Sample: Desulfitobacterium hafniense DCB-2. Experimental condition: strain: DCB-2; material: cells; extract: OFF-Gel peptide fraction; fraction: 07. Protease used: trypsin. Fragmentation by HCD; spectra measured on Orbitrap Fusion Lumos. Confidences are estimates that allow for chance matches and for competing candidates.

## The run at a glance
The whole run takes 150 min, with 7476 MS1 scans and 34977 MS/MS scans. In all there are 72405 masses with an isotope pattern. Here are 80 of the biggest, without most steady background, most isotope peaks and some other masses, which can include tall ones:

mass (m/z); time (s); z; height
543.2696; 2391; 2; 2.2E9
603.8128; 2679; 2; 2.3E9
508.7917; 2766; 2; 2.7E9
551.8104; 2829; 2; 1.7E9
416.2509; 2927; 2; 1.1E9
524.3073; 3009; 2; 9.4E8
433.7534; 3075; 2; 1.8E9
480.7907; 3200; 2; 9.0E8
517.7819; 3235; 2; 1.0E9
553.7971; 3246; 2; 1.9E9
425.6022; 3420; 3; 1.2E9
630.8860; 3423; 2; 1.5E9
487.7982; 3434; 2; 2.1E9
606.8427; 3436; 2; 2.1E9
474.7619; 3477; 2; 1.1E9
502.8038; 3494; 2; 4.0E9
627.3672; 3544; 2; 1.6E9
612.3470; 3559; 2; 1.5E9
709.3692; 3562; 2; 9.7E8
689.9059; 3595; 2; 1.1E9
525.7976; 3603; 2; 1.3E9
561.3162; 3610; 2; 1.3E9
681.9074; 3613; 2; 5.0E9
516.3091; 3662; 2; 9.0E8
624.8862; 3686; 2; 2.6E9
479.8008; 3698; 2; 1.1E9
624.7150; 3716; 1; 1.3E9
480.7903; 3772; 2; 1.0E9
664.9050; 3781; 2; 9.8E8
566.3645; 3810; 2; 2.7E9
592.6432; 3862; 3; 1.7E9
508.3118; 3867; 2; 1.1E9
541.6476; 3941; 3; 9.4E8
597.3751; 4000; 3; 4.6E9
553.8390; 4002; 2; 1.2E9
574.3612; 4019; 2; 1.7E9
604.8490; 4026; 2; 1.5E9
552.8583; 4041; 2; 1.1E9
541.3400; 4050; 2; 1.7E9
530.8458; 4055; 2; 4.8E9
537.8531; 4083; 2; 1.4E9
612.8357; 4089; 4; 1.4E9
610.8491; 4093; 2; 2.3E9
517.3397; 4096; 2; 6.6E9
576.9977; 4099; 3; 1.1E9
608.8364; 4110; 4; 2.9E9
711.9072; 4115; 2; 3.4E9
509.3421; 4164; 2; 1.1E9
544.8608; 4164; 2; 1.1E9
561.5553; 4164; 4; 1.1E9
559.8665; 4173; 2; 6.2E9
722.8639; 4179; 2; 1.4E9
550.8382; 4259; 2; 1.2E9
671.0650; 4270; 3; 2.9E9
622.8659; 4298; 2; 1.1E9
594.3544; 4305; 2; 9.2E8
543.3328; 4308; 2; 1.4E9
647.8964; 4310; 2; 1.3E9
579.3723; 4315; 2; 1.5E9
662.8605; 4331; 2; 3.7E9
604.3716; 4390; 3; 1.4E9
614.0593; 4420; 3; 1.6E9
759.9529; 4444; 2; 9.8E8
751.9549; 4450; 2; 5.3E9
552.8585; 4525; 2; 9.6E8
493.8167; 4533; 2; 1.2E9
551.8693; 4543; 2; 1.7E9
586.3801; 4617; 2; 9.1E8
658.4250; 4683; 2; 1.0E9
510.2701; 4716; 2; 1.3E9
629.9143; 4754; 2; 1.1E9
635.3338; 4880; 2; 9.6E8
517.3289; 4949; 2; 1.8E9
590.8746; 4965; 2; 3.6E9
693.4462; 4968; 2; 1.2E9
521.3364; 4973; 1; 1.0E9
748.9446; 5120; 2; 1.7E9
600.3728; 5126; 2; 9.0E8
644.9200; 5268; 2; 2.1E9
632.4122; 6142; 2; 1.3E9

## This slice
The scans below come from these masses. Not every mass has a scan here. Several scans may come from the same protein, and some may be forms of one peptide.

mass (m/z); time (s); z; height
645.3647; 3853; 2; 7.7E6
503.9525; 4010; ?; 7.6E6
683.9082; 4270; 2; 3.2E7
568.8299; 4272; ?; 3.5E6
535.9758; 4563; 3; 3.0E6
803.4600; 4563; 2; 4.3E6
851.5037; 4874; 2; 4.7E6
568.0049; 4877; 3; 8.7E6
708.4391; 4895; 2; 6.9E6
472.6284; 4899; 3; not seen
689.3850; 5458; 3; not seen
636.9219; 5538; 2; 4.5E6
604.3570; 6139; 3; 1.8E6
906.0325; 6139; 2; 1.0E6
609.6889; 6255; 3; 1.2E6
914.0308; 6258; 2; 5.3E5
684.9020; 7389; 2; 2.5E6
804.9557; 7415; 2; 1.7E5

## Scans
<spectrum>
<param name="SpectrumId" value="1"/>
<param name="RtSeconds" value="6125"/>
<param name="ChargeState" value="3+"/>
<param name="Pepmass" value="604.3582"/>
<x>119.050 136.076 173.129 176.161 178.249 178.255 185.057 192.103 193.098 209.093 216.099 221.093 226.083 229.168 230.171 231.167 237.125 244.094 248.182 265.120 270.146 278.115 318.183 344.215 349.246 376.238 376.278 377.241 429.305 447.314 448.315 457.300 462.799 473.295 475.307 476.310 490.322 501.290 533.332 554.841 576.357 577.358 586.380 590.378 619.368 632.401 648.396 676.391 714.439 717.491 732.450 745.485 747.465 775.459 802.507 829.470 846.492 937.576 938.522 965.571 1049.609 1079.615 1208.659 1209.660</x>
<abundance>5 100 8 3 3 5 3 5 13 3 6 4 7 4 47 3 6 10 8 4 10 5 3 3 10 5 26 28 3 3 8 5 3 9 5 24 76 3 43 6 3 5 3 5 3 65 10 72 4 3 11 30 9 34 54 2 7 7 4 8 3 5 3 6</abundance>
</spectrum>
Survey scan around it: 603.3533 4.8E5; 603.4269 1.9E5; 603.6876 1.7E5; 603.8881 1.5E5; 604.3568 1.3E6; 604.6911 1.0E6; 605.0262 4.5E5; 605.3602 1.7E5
Labelled peaks: 376.278 = y1+ +K[TMT6plex] | 490.322 = y2+ +N | 732.450 = y4+ +EI | 846.492 = y5+ +N | 377.241 = b1+ +[TMT6plex]-F | 476.310 = b2+ +V | 533.332 = b3+ +G | 632.401 = b4+ +V | 745.485 = b5+ +L | 802.507 = b6+ +G | 965.571 = b7+ +Y | 1079.615 = b8+ +N | 1208.659 = b9+ +E | 473.295 = y2-NH3+ | 586.380 = y3-NH3+ | 714.439 = y4-H2O+ | 829.470 = y5-NH3+ | 349.246 = a1+ | 448.315 = a2+ | 717.491 = a5+ | 937.576 = a7+ | 193.098 = internal-GY-CO | 216.099 = internal-NE-CO | 221.093 = internal-GY | 226.083 = internal-NE-H2O | 244.094 = internal-NE | 278.115 = internal-YN | 136.076 = Imm-Y | 230.171 = tag ion
Best candidate: [TMT6plex]-FVGVLGYNEINK[TMT6plex] - 0.99
Protein: Methyl-accepting chemotaxis sensory transducer with Cache sensor (Dhaf_1328, B8G266)

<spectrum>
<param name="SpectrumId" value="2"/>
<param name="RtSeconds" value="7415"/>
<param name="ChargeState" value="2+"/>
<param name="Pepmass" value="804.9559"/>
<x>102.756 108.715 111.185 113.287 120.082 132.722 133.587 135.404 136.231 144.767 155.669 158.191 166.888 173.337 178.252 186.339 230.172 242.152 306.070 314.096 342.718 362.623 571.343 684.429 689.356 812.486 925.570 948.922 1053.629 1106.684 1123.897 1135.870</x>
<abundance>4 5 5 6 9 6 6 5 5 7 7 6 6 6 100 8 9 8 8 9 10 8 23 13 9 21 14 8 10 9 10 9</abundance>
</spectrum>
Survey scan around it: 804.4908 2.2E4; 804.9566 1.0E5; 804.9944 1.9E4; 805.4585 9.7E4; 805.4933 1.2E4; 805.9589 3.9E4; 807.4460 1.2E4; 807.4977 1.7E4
Labelled peaks: 571.343 = b3+ +[TMT6plex]-NNL | 684.429 = b4+ +L | 812.486 = b5+ +Q | 925.570 = b6+ +L | 1053.629 = b7+ +Q | 120.082 = Imm-F | 230.172 = tag ion
Best candidate: [TMT6plex]-NNLLQLQYFLN - 0.99
Protein: Propeptide PepSY amd peptidase M4 (Dhaf_1316, B8G254)

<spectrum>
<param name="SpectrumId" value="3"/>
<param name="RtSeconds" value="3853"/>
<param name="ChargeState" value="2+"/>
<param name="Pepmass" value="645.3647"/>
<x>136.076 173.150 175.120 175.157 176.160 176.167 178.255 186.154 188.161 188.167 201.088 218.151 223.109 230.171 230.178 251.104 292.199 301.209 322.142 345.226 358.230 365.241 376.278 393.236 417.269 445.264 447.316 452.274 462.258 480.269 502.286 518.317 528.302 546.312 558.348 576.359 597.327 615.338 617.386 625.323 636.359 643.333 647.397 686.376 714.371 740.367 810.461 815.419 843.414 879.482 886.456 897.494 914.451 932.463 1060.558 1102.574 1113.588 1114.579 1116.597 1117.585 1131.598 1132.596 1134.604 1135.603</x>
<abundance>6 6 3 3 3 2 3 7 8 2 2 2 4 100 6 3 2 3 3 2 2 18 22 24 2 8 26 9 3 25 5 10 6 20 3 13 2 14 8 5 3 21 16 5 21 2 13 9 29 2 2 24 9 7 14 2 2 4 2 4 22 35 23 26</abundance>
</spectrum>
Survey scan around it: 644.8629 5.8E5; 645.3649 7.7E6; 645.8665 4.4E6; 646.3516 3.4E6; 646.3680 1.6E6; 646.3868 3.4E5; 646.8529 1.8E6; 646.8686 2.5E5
Labelled peaks: 376.278 = y1+ +K[TMT6plex] | 447.316 = y2+ +A | 576.359 = y3+ +E | 647.397 = y4+ +A | 810.461 = y5+ +Y | 897.494 = y6+ +S | 393.236 = b1+ +[TMT6plex]-Y | 480.269 = b2+ +S | 643.333 = b3+ +Y | 714.371 = b4+ +A | 843.414 = b5+ +E | 914.451 = b6+ +A | 558.348 = y3-H2O+ | 879.482 = y6-H2O+ | 462.258 = b2-H2O+ | 625.323 = b3-H2O+ | 365.241 = a1+ | 452.274 = a2+ | 615.338 = a3+ | 686.376 = a4+ | 815.419 = a5+ | 886.456 = a6+ | 636.359 = prec-H2O++ | 201.088 = internal-AE | 223.109 = internal-SY-CO | 251.104 = internal-SY | 322.142 = internal-SYA | 136.076 = Imm-Y | 230.171 = tag ion
Best candidate: [TMT6plex]-YSYAEAK[TMT6plex] - 0.99
Protein: Propeptide PepSY amd peptidase M4 (Dhaf_1316, B8G254)

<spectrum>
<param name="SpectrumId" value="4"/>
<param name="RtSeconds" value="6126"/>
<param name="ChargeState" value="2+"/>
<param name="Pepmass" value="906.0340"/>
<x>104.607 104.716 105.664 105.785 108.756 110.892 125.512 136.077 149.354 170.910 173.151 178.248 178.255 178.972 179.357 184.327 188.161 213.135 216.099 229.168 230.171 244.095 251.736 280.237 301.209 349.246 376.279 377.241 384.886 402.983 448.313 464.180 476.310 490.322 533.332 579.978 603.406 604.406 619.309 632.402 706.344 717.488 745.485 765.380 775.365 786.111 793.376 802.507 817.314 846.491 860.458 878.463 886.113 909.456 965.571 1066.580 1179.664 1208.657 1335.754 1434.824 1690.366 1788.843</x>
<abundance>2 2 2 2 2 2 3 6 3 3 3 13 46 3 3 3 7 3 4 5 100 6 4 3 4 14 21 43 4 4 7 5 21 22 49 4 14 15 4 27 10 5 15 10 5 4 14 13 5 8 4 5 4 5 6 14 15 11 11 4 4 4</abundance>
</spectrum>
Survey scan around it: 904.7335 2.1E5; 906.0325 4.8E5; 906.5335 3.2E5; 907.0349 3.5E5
The same neutral mass as scan 1, at another charge and at about the same time. Shared peaks include that scan's b4+, b5+, b6+, b7+, b9+, y1+, y2+ and y5+.
Labelled peaks: 376.279 = y1+ +K[TMT6plex] | 490.322 = y2+ +N | 603.406 = y3+ +I | 846.491 = y5+ +NE | 1066.580 = y7+ +GY | 1179.664 = y8+ +L | 1335.754 = y10+ +GV | 1434.824 = y11+ +V | 377.241 = b1+ +[TMT6plex]-F | 476.310 = b2+ +V | 533.332 = b3+ +G | 632.402 = b4+ +V | 745.485 = b5+ +L | 802.507 = b6+ +G | 965.571 = b7+ +Y | 1208.657 = b9+ +NE | 349.246 = a1+ | 448.313 = a2+ | 604.406 = a4+ | 717.488 = a5+ | 216.099 = internal-NE-CO | 244.095 = internal-NE | 464.180 = internal-GYNE | 136.077 = Imm-Y | 230.171 = tag ion
Best candidate: [TMT6plex]-FVGVLGYNEINK[TMT6plex] - 0.99
Protein: Methyl-accepting chemotaxis sensory transducer with Cache sensor (Dhaf_1328, B8G266)

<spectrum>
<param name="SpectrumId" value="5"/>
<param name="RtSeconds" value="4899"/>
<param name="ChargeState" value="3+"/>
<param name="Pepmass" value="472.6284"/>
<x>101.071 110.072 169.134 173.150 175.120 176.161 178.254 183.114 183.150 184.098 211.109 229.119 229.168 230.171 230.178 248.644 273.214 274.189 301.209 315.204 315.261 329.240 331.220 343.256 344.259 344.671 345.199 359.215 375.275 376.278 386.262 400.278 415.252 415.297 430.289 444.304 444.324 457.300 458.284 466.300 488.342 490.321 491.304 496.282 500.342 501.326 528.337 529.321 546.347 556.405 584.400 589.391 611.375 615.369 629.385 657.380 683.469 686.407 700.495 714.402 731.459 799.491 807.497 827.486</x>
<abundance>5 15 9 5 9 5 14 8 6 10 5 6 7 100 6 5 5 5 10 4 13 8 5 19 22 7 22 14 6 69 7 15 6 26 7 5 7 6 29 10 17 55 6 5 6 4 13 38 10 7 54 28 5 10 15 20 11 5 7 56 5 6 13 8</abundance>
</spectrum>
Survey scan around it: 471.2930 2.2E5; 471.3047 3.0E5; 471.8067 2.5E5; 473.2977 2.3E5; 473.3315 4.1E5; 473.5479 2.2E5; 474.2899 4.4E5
Labelled peaks: 376.278 = y1+ +K[TMT6plex] | 490.321 = y2+ +N | 589.391 = y3+ +V | 345.199 = b1+ +[TMT6plex]-D | 458.284 = b2+ +I | 529.321 = b3+ +A | 657.380 = b4+ +Q | 714.402 = b5+ +G | 827.486 = b6+ +L | 430.289 = a2+ | 501.326 = a3+ | 629.385 = a4+ | 686.407 = a5+ | 799.491 = a6+ | 101.071 = Imm-Q | 230.171 = tag ion
Best candidate: [TMT6plex]-DIAQGLVNK[TMT6plex] - 0.99
Protein: Propeptide PepSY amd peptidase M4 (Dhaf_1316, B8G254)

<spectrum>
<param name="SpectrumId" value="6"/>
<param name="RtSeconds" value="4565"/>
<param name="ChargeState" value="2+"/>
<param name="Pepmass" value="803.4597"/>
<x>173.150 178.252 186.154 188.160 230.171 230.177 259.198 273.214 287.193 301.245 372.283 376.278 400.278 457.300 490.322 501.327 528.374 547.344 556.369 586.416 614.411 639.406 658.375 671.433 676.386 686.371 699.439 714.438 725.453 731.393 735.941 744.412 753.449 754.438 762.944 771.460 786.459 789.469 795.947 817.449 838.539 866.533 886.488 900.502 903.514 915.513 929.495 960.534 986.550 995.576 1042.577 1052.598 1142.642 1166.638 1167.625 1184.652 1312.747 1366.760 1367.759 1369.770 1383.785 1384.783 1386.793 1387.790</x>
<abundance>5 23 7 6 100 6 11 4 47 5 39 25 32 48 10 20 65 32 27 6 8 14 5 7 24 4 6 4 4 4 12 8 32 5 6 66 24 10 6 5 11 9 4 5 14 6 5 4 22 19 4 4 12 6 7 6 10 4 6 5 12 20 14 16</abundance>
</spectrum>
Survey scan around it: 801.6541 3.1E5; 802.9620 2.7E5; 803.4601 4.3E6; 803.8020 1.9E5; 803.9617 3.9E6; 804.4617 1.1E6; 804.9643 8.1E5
Labelled peaks: 376.278 = y1+ +K[TMT6plex] | 490.322 = y2+ +N | 547.344 = y3+ +G | 676.386 = y4+ +E | 789.469 = y5+ +I | 903.514 = y6+ +N | 287.193 = b1+ +[TMT6plex]-G | 400.278 = b2+ +L | 457.300 = b3+ +G | 556.369 = b4+ +V | 817.449 = b6+ +M[Oxidation]N | 658.375 = y4-H2O+ | 771.460 = y5-H2O+ | 886.488 = y6-NH3+ | 986.550 = y7-CH4SO+ | 1142.642 = y9-CH4SO+ | 639.406 = b5-CH4SO+ | 753.449 = b6-CH4SO+ | 866.533 = b7-CH4SO+ | 995.576 = b8-CH4SO+ | 1052.598 = b9-CH4SO+ | 1166.638 = b10-CH4SO+ | 259.198 = a1+ | 372.283 = a2+ | 528.374 = a4+ | 230.171 = tag ion
Best candidate: [TMT6plex]-GLGVM[Oxidation]NIEGNK[TMT6plex] - 0.99
Protein: Propeptide PepSY amd peptidase M4 (Dhaf_1316, B8G254)

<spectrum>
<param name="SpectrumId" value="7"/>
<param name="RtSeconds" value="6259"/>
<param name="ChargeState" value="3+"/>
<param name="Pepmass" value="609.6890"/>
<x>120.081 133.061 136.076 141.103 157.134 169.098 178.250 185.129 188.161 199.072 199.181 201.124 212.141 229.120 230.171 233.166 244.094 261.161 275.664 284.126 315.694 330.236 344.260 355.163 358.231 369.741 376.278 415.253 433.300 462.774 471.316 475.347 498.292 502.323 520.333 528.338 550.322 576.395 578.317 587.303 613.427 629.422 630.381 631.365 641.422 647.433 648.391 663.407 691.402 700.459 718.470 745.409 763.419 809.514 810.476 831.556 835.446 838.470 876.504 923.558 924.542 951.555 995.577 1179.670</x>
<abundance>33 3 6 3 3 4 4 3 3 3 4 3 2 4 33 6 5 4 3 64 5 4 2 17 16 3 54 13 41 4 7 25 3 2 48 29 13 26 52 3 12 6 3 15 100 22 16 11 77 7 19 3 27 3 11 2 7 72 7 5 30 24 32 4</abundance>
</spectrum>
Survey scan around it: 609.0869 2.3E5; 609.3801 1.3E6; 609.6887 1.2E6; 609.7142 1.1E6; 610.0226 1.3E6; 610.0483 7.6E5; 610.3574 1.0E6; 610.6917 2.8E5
Labelled peaks: 376.278 = y1+ +K[TMT6plex] | 433.300 = y2+ +G | 520.333 = y3+ +S | 648.391 = y4+ +Q | 763.419 = y5+ +D | 876.504 = y6+ +L | 358.231 = b1+ +[TMT6plex]-Q | 415.253 = b2+ +G | 578.317 = b3+ +Y | 691.402 = b4+ +I | 838.470 = b5+ +F | 951.555 = b6+ +L | 1179.670 = b8+ +LD | 502.323 = y3-H2O+ | 630.381 = y4-H2O+ | 631.365 = y4-NH3+ | 315.694 = y4-H2O++ | 745.409 = y5-H2O+ | 330.236 = a1+ | 550.322 = a3+ | 663.407 = a4+ | 810.476 = a5+ | 923.558 = a6+ | 201.124 = internal-LD-CO | 229.120 = internal-LD | 233.166 = internal-IF-CO | 244.094 = internal-DQ | 261.161 = internal-IF | 120.081 = Imm-F | 136.076 = Imm-Y | 230.171 = tag ion
Best candidate: [TMT6plex]-QGYIFLLDQSGK[TMT6plex] - 0.99
Protein: Methyl-accepting chemotaxis sensory transducer with Cache sensor (Dhaf_1328, B8G266)

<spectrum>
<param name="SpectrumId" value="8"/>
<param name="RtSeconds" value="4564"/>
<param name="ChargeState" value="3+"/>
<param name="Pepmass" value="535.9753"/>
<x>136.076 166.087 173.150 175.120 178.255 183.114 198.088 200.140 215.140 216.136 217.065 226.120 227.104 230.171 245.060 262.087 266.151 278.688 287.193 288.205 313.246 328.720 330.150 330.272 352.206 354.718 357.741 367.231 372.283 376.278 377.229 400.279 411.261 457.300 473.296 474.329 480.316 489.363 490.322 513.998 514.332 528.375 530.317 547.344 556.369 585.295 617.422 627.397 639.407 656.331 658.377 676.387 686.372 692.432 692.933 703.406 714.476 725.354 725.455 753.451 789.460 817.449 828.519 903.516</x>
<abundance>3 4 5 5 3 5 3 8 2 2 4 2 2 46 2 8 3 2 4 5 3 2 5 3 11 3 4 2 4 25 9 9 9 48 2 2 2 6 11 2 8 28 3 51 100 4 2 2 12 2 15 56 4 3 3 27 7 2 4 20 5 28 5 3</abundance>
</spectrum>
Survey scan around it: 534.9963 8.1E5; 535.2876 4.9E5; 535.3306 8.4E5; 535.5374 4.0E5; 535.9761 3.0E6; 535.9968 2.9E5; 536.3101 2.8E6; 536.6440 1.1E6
Same neutral mass as scan 6, in a different charge state and at about the same time. The peaks in common include scan 6's b3+, b4+, b6+, y1+, y2+, y3+, y4+ and y6+.
Labelled peaks: 376.278 = y1+ +K[TMT6plex] | 490.322 = y2+ +N | 547.344 = y3+ +G | 676.387 = y4+ +E | 903.516 = y6+ +NI | 287.193 = b1+ +[TMT6plex]-G | 400.279 = b2+ +L | 457.300 = b3+ +G | 556.369 = b4+ +V | 703.406 = b5+ +M[Oxidation] | 817.449 = b6+ +N | 473.296 = y2-NH3+ | 530.317 = y3-NH3+ | 658.377 = y4-H2O+ | 639.407 = b5-CH4SO+ | 753.451 = b6-CH4SO+ | 372.283 = a2+ | 528.375 = a4+ | 789.460 = a6+ | 262.087 = internal-M[Oxidation]N | 230.171 = tag ion
Best candidate: [TMT6plex]-GLGVM[Oxidation]NIEGNK[TMT6plex] - 0.99
Protein: Propeptide PepSY amd peptidase M4 (Dhaf_1316, B8G254)

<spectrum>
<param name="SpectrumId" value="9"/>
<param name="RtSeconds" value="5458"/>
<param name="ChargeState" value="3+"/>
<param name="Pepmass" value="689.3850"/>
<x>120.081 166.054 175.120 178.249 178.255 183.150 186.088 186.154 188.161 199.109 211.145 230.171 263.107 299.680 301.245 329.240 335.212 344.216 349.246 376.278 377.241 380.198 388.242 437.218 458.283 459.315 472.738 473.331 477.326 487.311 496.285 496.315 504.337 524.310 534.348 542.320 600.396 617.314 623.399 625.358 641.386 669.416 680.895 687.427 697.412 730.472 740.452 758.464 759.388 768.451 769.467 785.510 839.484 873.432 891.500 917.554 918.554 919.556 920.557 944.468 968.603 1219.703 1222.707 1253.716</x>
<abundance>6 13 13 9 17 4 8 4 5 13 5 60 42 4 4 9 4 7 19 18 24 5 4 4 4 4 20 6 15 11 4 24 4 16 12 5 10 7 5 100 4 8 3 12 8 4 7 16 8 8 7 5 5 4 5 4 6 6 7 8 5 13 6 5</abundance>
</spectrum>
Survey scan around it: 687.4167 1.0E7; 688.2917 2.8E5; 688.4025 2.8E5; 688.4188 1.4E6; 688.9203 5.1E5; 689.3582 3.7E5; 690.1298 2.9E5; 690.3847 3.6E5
Labelled peaks: 376.278 = y1+ +K[TMT6plex] | 477.326 = y2+ +T | 534.348 = y3+ +G | 697.412 = y4+ +Y | 768.451 = y5+ +A | 839.484 = y6+ +A | 388.242 = b2+ +[TMT6plex]-SA | 617.314 = b4+ +ND | 759.388 = b6+ +AA | 873.432 = b7+ +N | 944.468 = b8+ +A | 459.315 = y2-H2O+ | 680.895 = y12-H2O++ | 230.171 = tag ion
Best candidate: [TMT6plex]-SANDAANALAVAAYGTK[TMT6plex] - 0.99
Protein: Serine-type D-Ala-D-Ala carboxypeptidase (Dhaf_2716, B8FWD0)

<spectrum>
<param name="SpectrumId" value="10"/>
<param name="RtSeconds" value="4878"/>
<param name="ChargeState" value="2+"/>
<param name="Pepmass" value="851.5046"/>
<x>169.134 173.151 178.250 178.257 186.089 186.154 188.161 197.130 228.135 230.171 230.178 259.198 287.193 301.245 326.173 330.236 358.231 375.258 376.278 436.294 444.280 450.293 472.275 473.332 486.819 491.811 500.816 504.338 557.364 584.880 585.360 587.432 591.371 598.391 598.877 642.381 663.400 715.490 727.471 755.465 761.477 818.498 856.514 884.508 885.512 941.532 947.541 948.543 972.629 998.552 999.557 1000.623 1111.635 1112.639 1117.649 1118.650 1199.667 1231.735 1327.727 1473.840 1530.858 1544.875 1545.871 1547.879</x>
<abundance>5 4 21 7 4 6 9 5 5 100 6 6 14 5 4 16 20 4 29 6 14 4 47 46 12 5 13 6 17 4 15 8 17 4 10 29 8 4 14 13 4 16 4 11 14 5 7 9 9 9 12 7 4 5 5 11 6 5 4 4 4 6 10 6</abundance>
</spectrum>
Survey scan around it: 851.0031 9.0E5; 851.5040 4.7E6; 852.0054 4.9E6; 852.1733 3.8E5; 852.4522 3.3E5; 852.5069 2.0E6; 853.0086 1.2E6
Labelled peaks: 376.278 = y1+ +K[TMT6plex] | 504.338 = y2+ +Q | 591.371 = y3+ +S | 761.477 = y5+ +GL | 818.498 = y6+ +G | 947.541 = y7+ +E | 1117.649 = y9+ +GL | 287.193 = b1+ +[TMT6plex]-G | 358.231 = b2+ +A | 472.275 = b3+ +N | 585.360 = b4+ +L | 642.381 = b5+ +G | 755.465 = b6+ +L | 884.508 = b7+ +E | 941.532 = b8+ +G | 998.552 = b9+ +G | 1111.635 = b10+ +L | 259.198 = a1+ | 330.236 = a2+ | 444.280 = a3+ | 557.364 = a4+ | 727.471 = a6+ | 856.514 = a7+ | 228.135 = internal-GGL | 230.171 = tag ion | 1112.639 = b10+ isotope
Best candidate: [TMT6plex]-GANLGLEGGLSQK[TMT6plex] - 0.99
Protein: Propeptide PepSY amd peptidase M4 (Dhaf_1316, B8G254)

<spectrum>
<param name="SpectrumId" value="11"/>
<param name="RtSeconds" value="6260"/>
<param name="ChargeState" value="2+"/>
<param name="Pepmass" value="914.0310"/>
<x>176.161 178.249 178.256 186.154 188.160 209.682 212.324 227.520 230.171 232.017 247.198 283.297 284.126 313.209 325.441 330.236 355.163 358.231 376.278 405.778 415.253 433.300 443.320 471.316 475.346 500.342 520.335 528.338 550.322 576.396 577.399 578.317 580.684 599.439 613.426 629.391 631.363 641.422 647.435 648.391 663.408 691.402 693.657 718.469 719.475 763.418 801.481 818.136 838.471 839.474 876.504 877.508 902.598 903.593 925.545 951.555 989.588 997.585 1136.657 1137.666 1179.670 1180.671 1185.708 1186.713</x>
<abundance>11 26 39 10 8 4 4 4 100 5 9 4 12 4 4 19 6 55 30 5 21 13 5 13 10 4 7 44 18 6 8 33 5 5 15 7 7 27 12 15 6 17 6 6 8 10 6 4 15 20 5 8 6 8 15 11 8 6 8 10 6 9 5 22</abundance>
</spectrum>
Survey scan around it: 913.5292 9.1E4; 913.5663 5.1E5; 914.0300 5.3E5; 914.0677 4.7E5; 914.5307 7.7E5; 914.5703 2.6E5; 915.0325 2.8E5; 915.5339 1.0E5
The same neutral mass as scan 7, in a different charge state and at about the same time. The peaks in common include scan 7's b6+, b8+, y1+, y2+, y3+, y4+, y5+ and y6+.
Labelled peaks: 376.278 = y1+ +K[TMT6plex] | 433.300 = y2+ +G | 520.335 = y3+ +S | 648.391 = y4+ +Q | 763.418 = y5+ +D | 876.504 = y6+ +L | 989.588 = y7+ +L | 1136.657 = y8+ +F | 358.231 = b1+ +[TMT6plex]-Q | 415.253 = b2+ +G | 578.317 = b3+ +Y | 691.402 = b4+ +I | 838.471 = b5+ +F | 951.555 = b6+ +L | 1179.670 = b8+ +LD | 631.363 = y4-NH3+ | 330.236 = a1+ | 550.322 = a3+ | 663.408 = a4+ | 230.171 = tag ion | 1137.666 = y8+ isotope
Best candidate: [TMT6plex]-QGYIFLLDQSGK[TMT6plex] - 0.99
Protein: Methyl-accepting chemotaxis sensory transducer with Cache sensor (Dhaf_1328, B8G266)

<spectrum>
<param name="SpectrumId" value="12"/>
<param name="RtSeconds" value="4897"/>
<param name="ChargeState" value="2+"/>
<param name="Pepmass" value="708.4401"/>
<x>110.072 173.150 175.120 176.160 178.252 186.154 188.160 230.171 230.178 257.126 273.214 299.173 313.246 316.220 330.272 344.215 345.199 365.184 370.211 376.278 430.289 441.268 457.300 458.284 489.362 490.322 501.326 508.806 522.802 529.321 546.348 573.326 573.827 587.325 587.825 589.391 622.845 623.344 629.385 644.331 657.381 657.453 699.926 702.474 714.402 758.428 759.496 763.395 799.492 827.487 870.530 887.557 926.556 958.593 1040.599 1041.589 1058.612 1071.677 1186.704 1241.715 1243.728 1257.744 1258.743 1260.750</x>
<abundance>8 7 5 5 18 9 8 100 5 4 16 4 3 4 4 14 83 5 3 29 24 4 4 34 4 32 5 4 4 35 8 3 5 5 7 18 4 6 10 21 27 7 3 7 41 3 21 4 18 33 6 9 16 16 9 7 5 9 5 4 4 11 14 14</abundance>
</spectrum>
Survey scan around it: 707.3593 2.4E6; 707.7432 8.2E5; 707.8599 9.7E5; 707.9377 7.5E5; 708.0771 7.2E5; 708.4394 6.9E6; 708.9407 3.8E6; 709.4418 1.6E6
Same neutral mass as scan 5, in a different charge state and at about the same time. Shared peaks include scan 5's b2+, b3+, b4+, b5+, b6+, y1+, y2+ and y3+.
Labelled peaks: 376.278 = y1+ +K[TMT6plex] | 490.322 = y2+ +N | 589.391 = y3+ +V | 702.474 = y4+ +L | 759.496 = y5+ +G | 887.557 = y6+ +Q | 958.593 = y7+ +A | 1071.677 = y8+ +I | 345.199 = b1+ +[TMT6plex]-D | 458.284 = b2+ +I | 529.321 = b3+ +A | 657.381 = b4+ +Q | 714.402 = b5+ +G | 827.487 = b6+ +L | 926.556 = b7+ +V | 1040.599 = b8+ +N | 870.530 = y6-NH3+ | 430.289 = a2+ | 501.326 = a3+ | 629.385 = a4+ | 799.492 = a6+ | 699.926 = prec-NH3++ | 257.126 = internal-AQG | 299.173 = internal-QGL | 370.211 = internal-IAQG | 230.171 = tag ion
Best candidate: [TMT6plex]-DIAQGLVNK[TMT6plex] - 0.99
Protein: Propeptide PepSY amd peptidase M4 (Dhaf_1316, B8G254)

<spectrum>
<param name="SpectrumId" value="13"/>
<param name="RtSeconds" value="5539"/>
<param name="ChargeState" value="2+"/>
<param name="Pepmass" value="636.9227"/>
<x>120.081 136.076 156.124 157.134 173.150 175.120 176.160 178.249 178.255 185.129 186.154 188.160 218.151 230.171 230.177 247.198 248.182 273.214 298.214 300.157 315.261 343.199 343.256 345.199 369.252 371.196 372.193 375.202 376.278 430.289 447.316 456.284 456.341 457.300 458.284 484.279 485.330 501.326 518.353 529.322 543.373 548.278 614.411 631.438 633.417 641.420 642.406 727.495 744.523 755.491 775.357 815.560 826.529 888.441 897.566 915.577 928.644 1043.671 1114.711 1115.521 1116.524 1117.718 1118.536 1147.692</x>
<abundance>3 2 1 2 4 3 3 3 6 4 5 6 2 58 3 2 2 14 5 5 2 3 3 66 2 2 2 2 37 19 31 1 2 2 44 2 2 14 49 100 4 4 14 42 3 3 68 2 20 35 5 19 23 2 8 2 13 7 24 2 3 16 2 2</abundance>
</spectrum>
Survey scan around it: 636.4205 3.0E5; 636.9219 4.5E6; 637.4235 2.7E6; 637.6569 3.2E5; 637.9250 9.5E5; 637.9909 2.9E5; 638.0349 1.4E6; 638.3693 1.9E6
Labelled peaks: 376.278 = y1+ +K[TMT6plex] | 447.316 = y2+ +A | 518.353 = y3+ +A | 631.438 = y4+ +I | 744.523 = y5+ +I | 815.560 = y6+ +A | 928.644 = y7+ +L | 345.199 = b1+ +[TMT6plex]-D | 458.284 = b2+ +L | 529.322 = b3+ +A | 642.406 = b4+ +I | 755.491 = b5+ +I | 826.529 = b6+ +A | 897.566 = b7+ +A | 614.411 = y4-NH3+ | 727.495 = y5-NH3+ | 430.289 = a2+ | 501.326 = a3+ | 157.134 = internal-LA-CO | 185.129 = internal-LA | 298.214 = internal-LAI | 369.252 = internal-AIIA | 230.171 = tag ion
Best candidate: [TMT6plex]-DLAIIAAK[TMT6plex] - 0.99
Protein: Serine-type D-Ala-D-Ala carboxypeptidase (Dhaf_2716, B8FWD0)

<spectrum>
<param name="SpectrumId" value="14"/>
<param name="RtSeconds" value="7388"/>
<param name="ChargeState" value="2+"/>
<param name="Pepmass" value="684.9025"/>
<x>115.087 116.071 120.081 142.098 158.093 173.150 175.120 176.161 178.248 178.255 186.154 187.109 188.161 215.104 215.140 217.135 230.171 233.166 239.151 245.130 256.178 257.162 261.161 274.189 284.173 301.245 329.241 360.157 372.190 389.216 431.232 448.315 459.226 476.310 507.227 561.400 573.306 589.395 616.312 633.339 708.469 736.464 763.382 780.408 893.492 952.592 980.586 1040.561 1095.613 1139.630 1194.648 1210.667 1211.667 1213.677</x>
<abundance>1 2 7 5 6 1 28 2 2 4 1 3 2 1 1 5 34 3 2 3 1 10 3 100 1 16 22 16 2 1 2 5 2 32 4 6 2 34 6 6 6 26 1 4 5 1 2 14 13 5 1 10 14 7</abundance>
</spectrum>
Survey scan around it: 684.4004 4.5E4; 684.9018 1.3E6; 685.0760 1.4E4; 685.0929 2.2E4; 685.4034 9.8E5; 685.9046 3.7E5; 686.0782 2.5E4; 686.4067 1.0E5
Labelled peaks: 175.120 = y1+ +R | 274.189 = y2+ +V | 389.216 = y3+ +D | 633.339 = y5+ +PF | 780.408 = y6+ +F | 893.492 = y7+ +L | 1040.561 = y8+ +F | 329.241 = b1+ +[TMT6plex]-V | 476.310 = b2+ +F | 589.395 = b3+ +L | 736.464 = b4+ +F | 980.586 = b6+ +PF | 1095.613 = b7+ +D | 158.093 = y1-NH3+ | 256.178 = y2-H2O+ | 257.162 = y2-NH3+ | 372.190 = y3-NH3+ | 616.312 = y5-NH3+ | 763.382 = y6-NH3+ | 301.245 = a1+ | 448.315 = a2+ | 561.400 = a3+ | 708.469 = a4+ | 952.592 = a6+ | 187.109 = internal-DV-CO | 215.104 = internal-DV | 217.135 = internal-FP-CO | 233.166 = internal-FL-CO | 245.130 = internal-FP | 261.161 = internal-FL | 360.157 = internal-PFD | 459.226 = internal-PFDV | 507.227 = internal-FPFD | 120.081 = Imm-F | 230.171 = tag ion
Best candidate: [TMT6plex]-VFLFPFDVR - 0.99
Protein: Putative restriction endonuclease domain-containing protein (Dhaf_1002, B8FYH5)

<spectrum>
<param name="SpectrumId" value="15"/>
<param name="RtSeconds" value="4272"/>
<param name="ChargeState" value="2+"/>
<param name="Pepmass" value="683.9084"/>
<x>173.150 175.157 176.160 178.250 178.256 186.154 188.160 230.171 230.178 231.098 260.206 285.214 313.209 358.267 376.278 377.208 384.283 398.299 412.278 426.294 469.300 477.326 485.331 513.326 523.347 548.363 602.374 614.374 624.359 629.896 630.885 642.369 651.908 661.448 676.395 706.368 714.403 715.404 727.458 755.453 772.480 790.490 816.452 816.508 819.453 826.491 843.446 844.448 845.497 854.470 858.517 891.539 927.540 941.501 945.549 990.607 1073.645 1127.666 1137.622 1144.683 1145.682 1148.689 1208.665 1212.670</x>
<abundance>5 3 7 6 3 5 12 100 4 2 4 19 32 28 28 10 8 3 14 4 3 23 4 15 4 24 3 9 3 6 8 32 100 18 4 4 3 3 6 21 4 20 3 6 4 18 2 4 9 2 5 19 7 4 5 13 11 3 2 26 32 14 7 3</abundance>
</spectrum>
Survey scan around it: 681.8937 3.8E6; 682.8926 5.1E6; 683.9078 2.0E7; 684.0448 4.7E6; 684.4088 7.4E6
Labelled peaks: 376.278 = y1+ +K[TMT6plex] | 477.326 = y2+ +T | 548.363 = y3+ +A | 661.448 = y4+ +L | 790.490 = y5+ +E | 891.539 = y6+ +T | 990.607 = y7+ +V | 377.208 = b1+ +[TMT6plex]-M[Oxidation] | 706.368 = b4+ +VTE | 819.453 = b5+ +L | 358.267 = y1-H2O+ | 772.480 = y5-H2O+ | 412.278 = b2-CH4SO+ | 513.326 = b3-CH4SO+ | 642.369 = b4-CH4SO+ | 755.453 = b5-CH4SO+ | 826.491 = b6-CH4SO+ | 927.540 = b7-CH4SO+ | 651.908 = prec-CH4SO++ | 230.171 = tag ion
Best candidate: [TMT6plex]-M[Oxidation]VTELATK[TMT6plex] - 0.99
Protein: Methyl-accepting chemotaxis sensory transducer with Cache sensor (Dhaf_1328, B8G266)

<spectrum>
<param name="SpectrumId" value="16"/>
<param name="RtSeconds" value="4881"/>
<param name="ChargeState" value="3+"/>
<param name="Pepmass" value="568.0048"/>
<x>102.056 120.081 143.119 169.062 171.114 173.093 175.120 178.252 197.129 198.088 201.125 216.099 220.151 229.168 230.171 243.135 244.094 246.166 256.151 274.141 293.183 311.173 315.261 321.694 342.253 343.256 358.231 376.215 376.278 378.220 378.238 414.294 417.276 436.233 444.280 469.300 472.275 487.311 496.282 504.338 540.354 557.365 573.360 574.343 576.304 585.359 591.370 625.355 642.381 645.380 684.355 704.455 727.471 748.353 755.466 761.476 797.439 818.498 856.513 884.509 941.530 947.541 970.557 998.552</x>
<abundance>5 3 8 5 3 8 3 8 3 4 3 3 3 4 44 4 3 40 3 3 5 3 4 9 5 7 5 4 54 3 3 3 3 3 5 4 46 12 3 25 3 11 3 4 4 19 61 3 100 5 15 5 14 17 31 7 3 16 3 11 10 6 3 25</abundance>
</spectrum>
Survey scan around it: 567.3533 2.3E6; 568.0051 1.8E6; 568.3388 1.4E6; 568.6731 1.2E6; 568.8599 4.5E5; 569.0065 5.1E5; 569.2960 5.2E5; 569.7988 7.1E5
The same neutral mass as scan 10, at another charge and at about the same time. Shared peaks include that scan's b8+, b9+, y1+, y2+, y3+, y5+, y6+ and y7+.
Labelled peaks: 376.278 = y1+ +K[TMT6plex] | 504.338 = y2+ +Q | 591.370 = y3+ +S | 704.455 = y4+ +L | 761.476 = y5+ +G | 818.498 = y6+ +G | 947.541 = y7+ +E | 358.231 = b2+ +[TMT6plex]-GA | 472.275 = b3+ +N | 585.359 = b4+ +L | 642.381 = b5+ +G | 755.466 = b6+ +L | 884.509 = b7+ +E | 941.530 = b8+ +G | 998.552 = b9+ +G | 487.311 = y2-NH3+ | 573.360 = y3-H2O+ | 574.343 = y3-NH3+ | 625.355 = b5-NH3+ | 444.280 = a3+ | 557.365 = a4+ | 727.471 = a6+ | 856.513 = a7+ | 970.557 = a9+ | 143.119 = internal-LG-CO | 171.114 = internal-LG | 198.088 = internal-SQ-H2O | 201.125 = internal-LS | 216.099 = internal-SQ | 243.135 = internal-LE | 244.094 = internal-EGG | 102.056 = Imm-E | 230.171 = tag ion
Best candidate: [TMT6plex]-GANLGLEGGLSQK[TMT6plex] - 0.99
Protein: Propeptide PepSY amd peptidase M4 (Dhaf_1316, B8G254)

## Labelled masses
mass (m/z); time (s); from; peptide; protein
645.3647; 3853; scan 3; [TMT6plex]-YSYAEAK[TMT6plex]; Propeptide PepSY amd peptidase M4 (B8G254)
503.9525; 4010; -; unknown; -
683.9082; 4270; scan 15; [TMT6plex]-M[Oxidation]VTELATK[TMT6plex]; Methyl-accepting chemotaxis sensory transducer with Cache sensor (B8G266)
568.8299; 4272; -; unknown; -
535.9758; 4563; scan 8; [TMT6plex]-GLGVM[Oxidation]NIEGNK[TMT6plex]; Propeptide PepSY amd peptidase M4 (B8G254)
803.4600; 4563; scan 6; [TMT6plex]-GLGVM[Oxidation]NIEGNK[TMT6plex]; Propeptide PepSY amd peptidase M4 (B8G254)
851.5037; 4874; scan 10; [TMT6plex]-GANLGLEGGLSQK[TMT6plex]; Propeptide PepSY amd peptidase M4 (B8G254)
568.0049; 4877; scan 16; [TMT6plex]-GANLGLEGGLSQK[TMT6plex]; Propeptide PepSY amd peptidase M4 (B8G254)
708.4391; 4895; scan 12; [TMT6plex]-DIAQGLVNK[TMT6plex]; Propeptide PepSY amd peptidase M4 (B8G254)
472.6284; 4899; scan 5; [TMT6plex]-DIAQGLVNK[TMT6plex]; Propeptide PepSY amd peptidase M4 (B8G254)
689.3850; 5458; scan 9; [TMT6plex]-SANDAANALAVAAYGTK[TMT6plex]; Serine-type D-Ala-D-Ala carboxypeptidase (B8FWD0)
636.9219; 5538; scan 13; [TMT6plex]-DLAIIAAK[TMT6plex]; Serine-type D-Ala-D-Ala carboxypeptidase (B8FWD0)
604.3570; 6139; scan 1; [TMT6plex]-FVGVLGYNEINK[TMT6plex]; Methyl-accepting chemotaxis sensory transducer with Cache sensor (B8G266)
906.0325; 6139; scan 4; [TMT6plex]-FVGVLGYNEINK[TMT6plex]; Methyl-accepting chemotaxis sensory transducer with Cache sensor (B8G266)
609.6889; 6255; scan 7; [TMT6plex]-QGYIFLLDQSGK[TMT6plex]; Methyl-accepting chemotaxis sensory transducer with Cache sensor (B8G266)
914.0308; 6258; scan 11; [TMT6plex]-QGYIFLLDQSGK[TMT6plex]; Methyl-accepting chemotaxis sensory transducer with Cache sensor (B8G266)
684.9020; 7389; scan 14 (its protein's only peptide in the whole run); [TMT6plex]-VFLFPFDVR; Putative restriction endonuclease domain-containing protein (B8FYH5) (rests on one peptide)
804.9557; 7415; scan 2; [TMT6plex]-NNLLQLQYFLN; Propeptide PepSY amd peptidase M4 (B8G254)

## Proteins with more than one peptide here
- Scans 1, 4, 7, 11 and 15: 3 peptides of Methyl-accepting chemotaxis sensory transducer with Cache sensor (Dhaf_1328, B8G266). These scans cover residues 197-208, 261-272 and 407-414 of its 658 residues.
- Scans 2, 3, 5, 6, 8, 10, 12 and 16: 5 peptides of Propeptide PepSY amd peptidase M4 (Dhaf_1316, B8G254). These scans cover residues 132-147, 236-246, 355-367 and 708-718 of its 742 residues.
- Scans 9 and 13: 2 peptides of Serine-type D-Ala-D-Ala carboxypeptidase (Dhaf_2716, B8FWD0). These scans cover residues 170-186 and 224-231 of its 352 residues.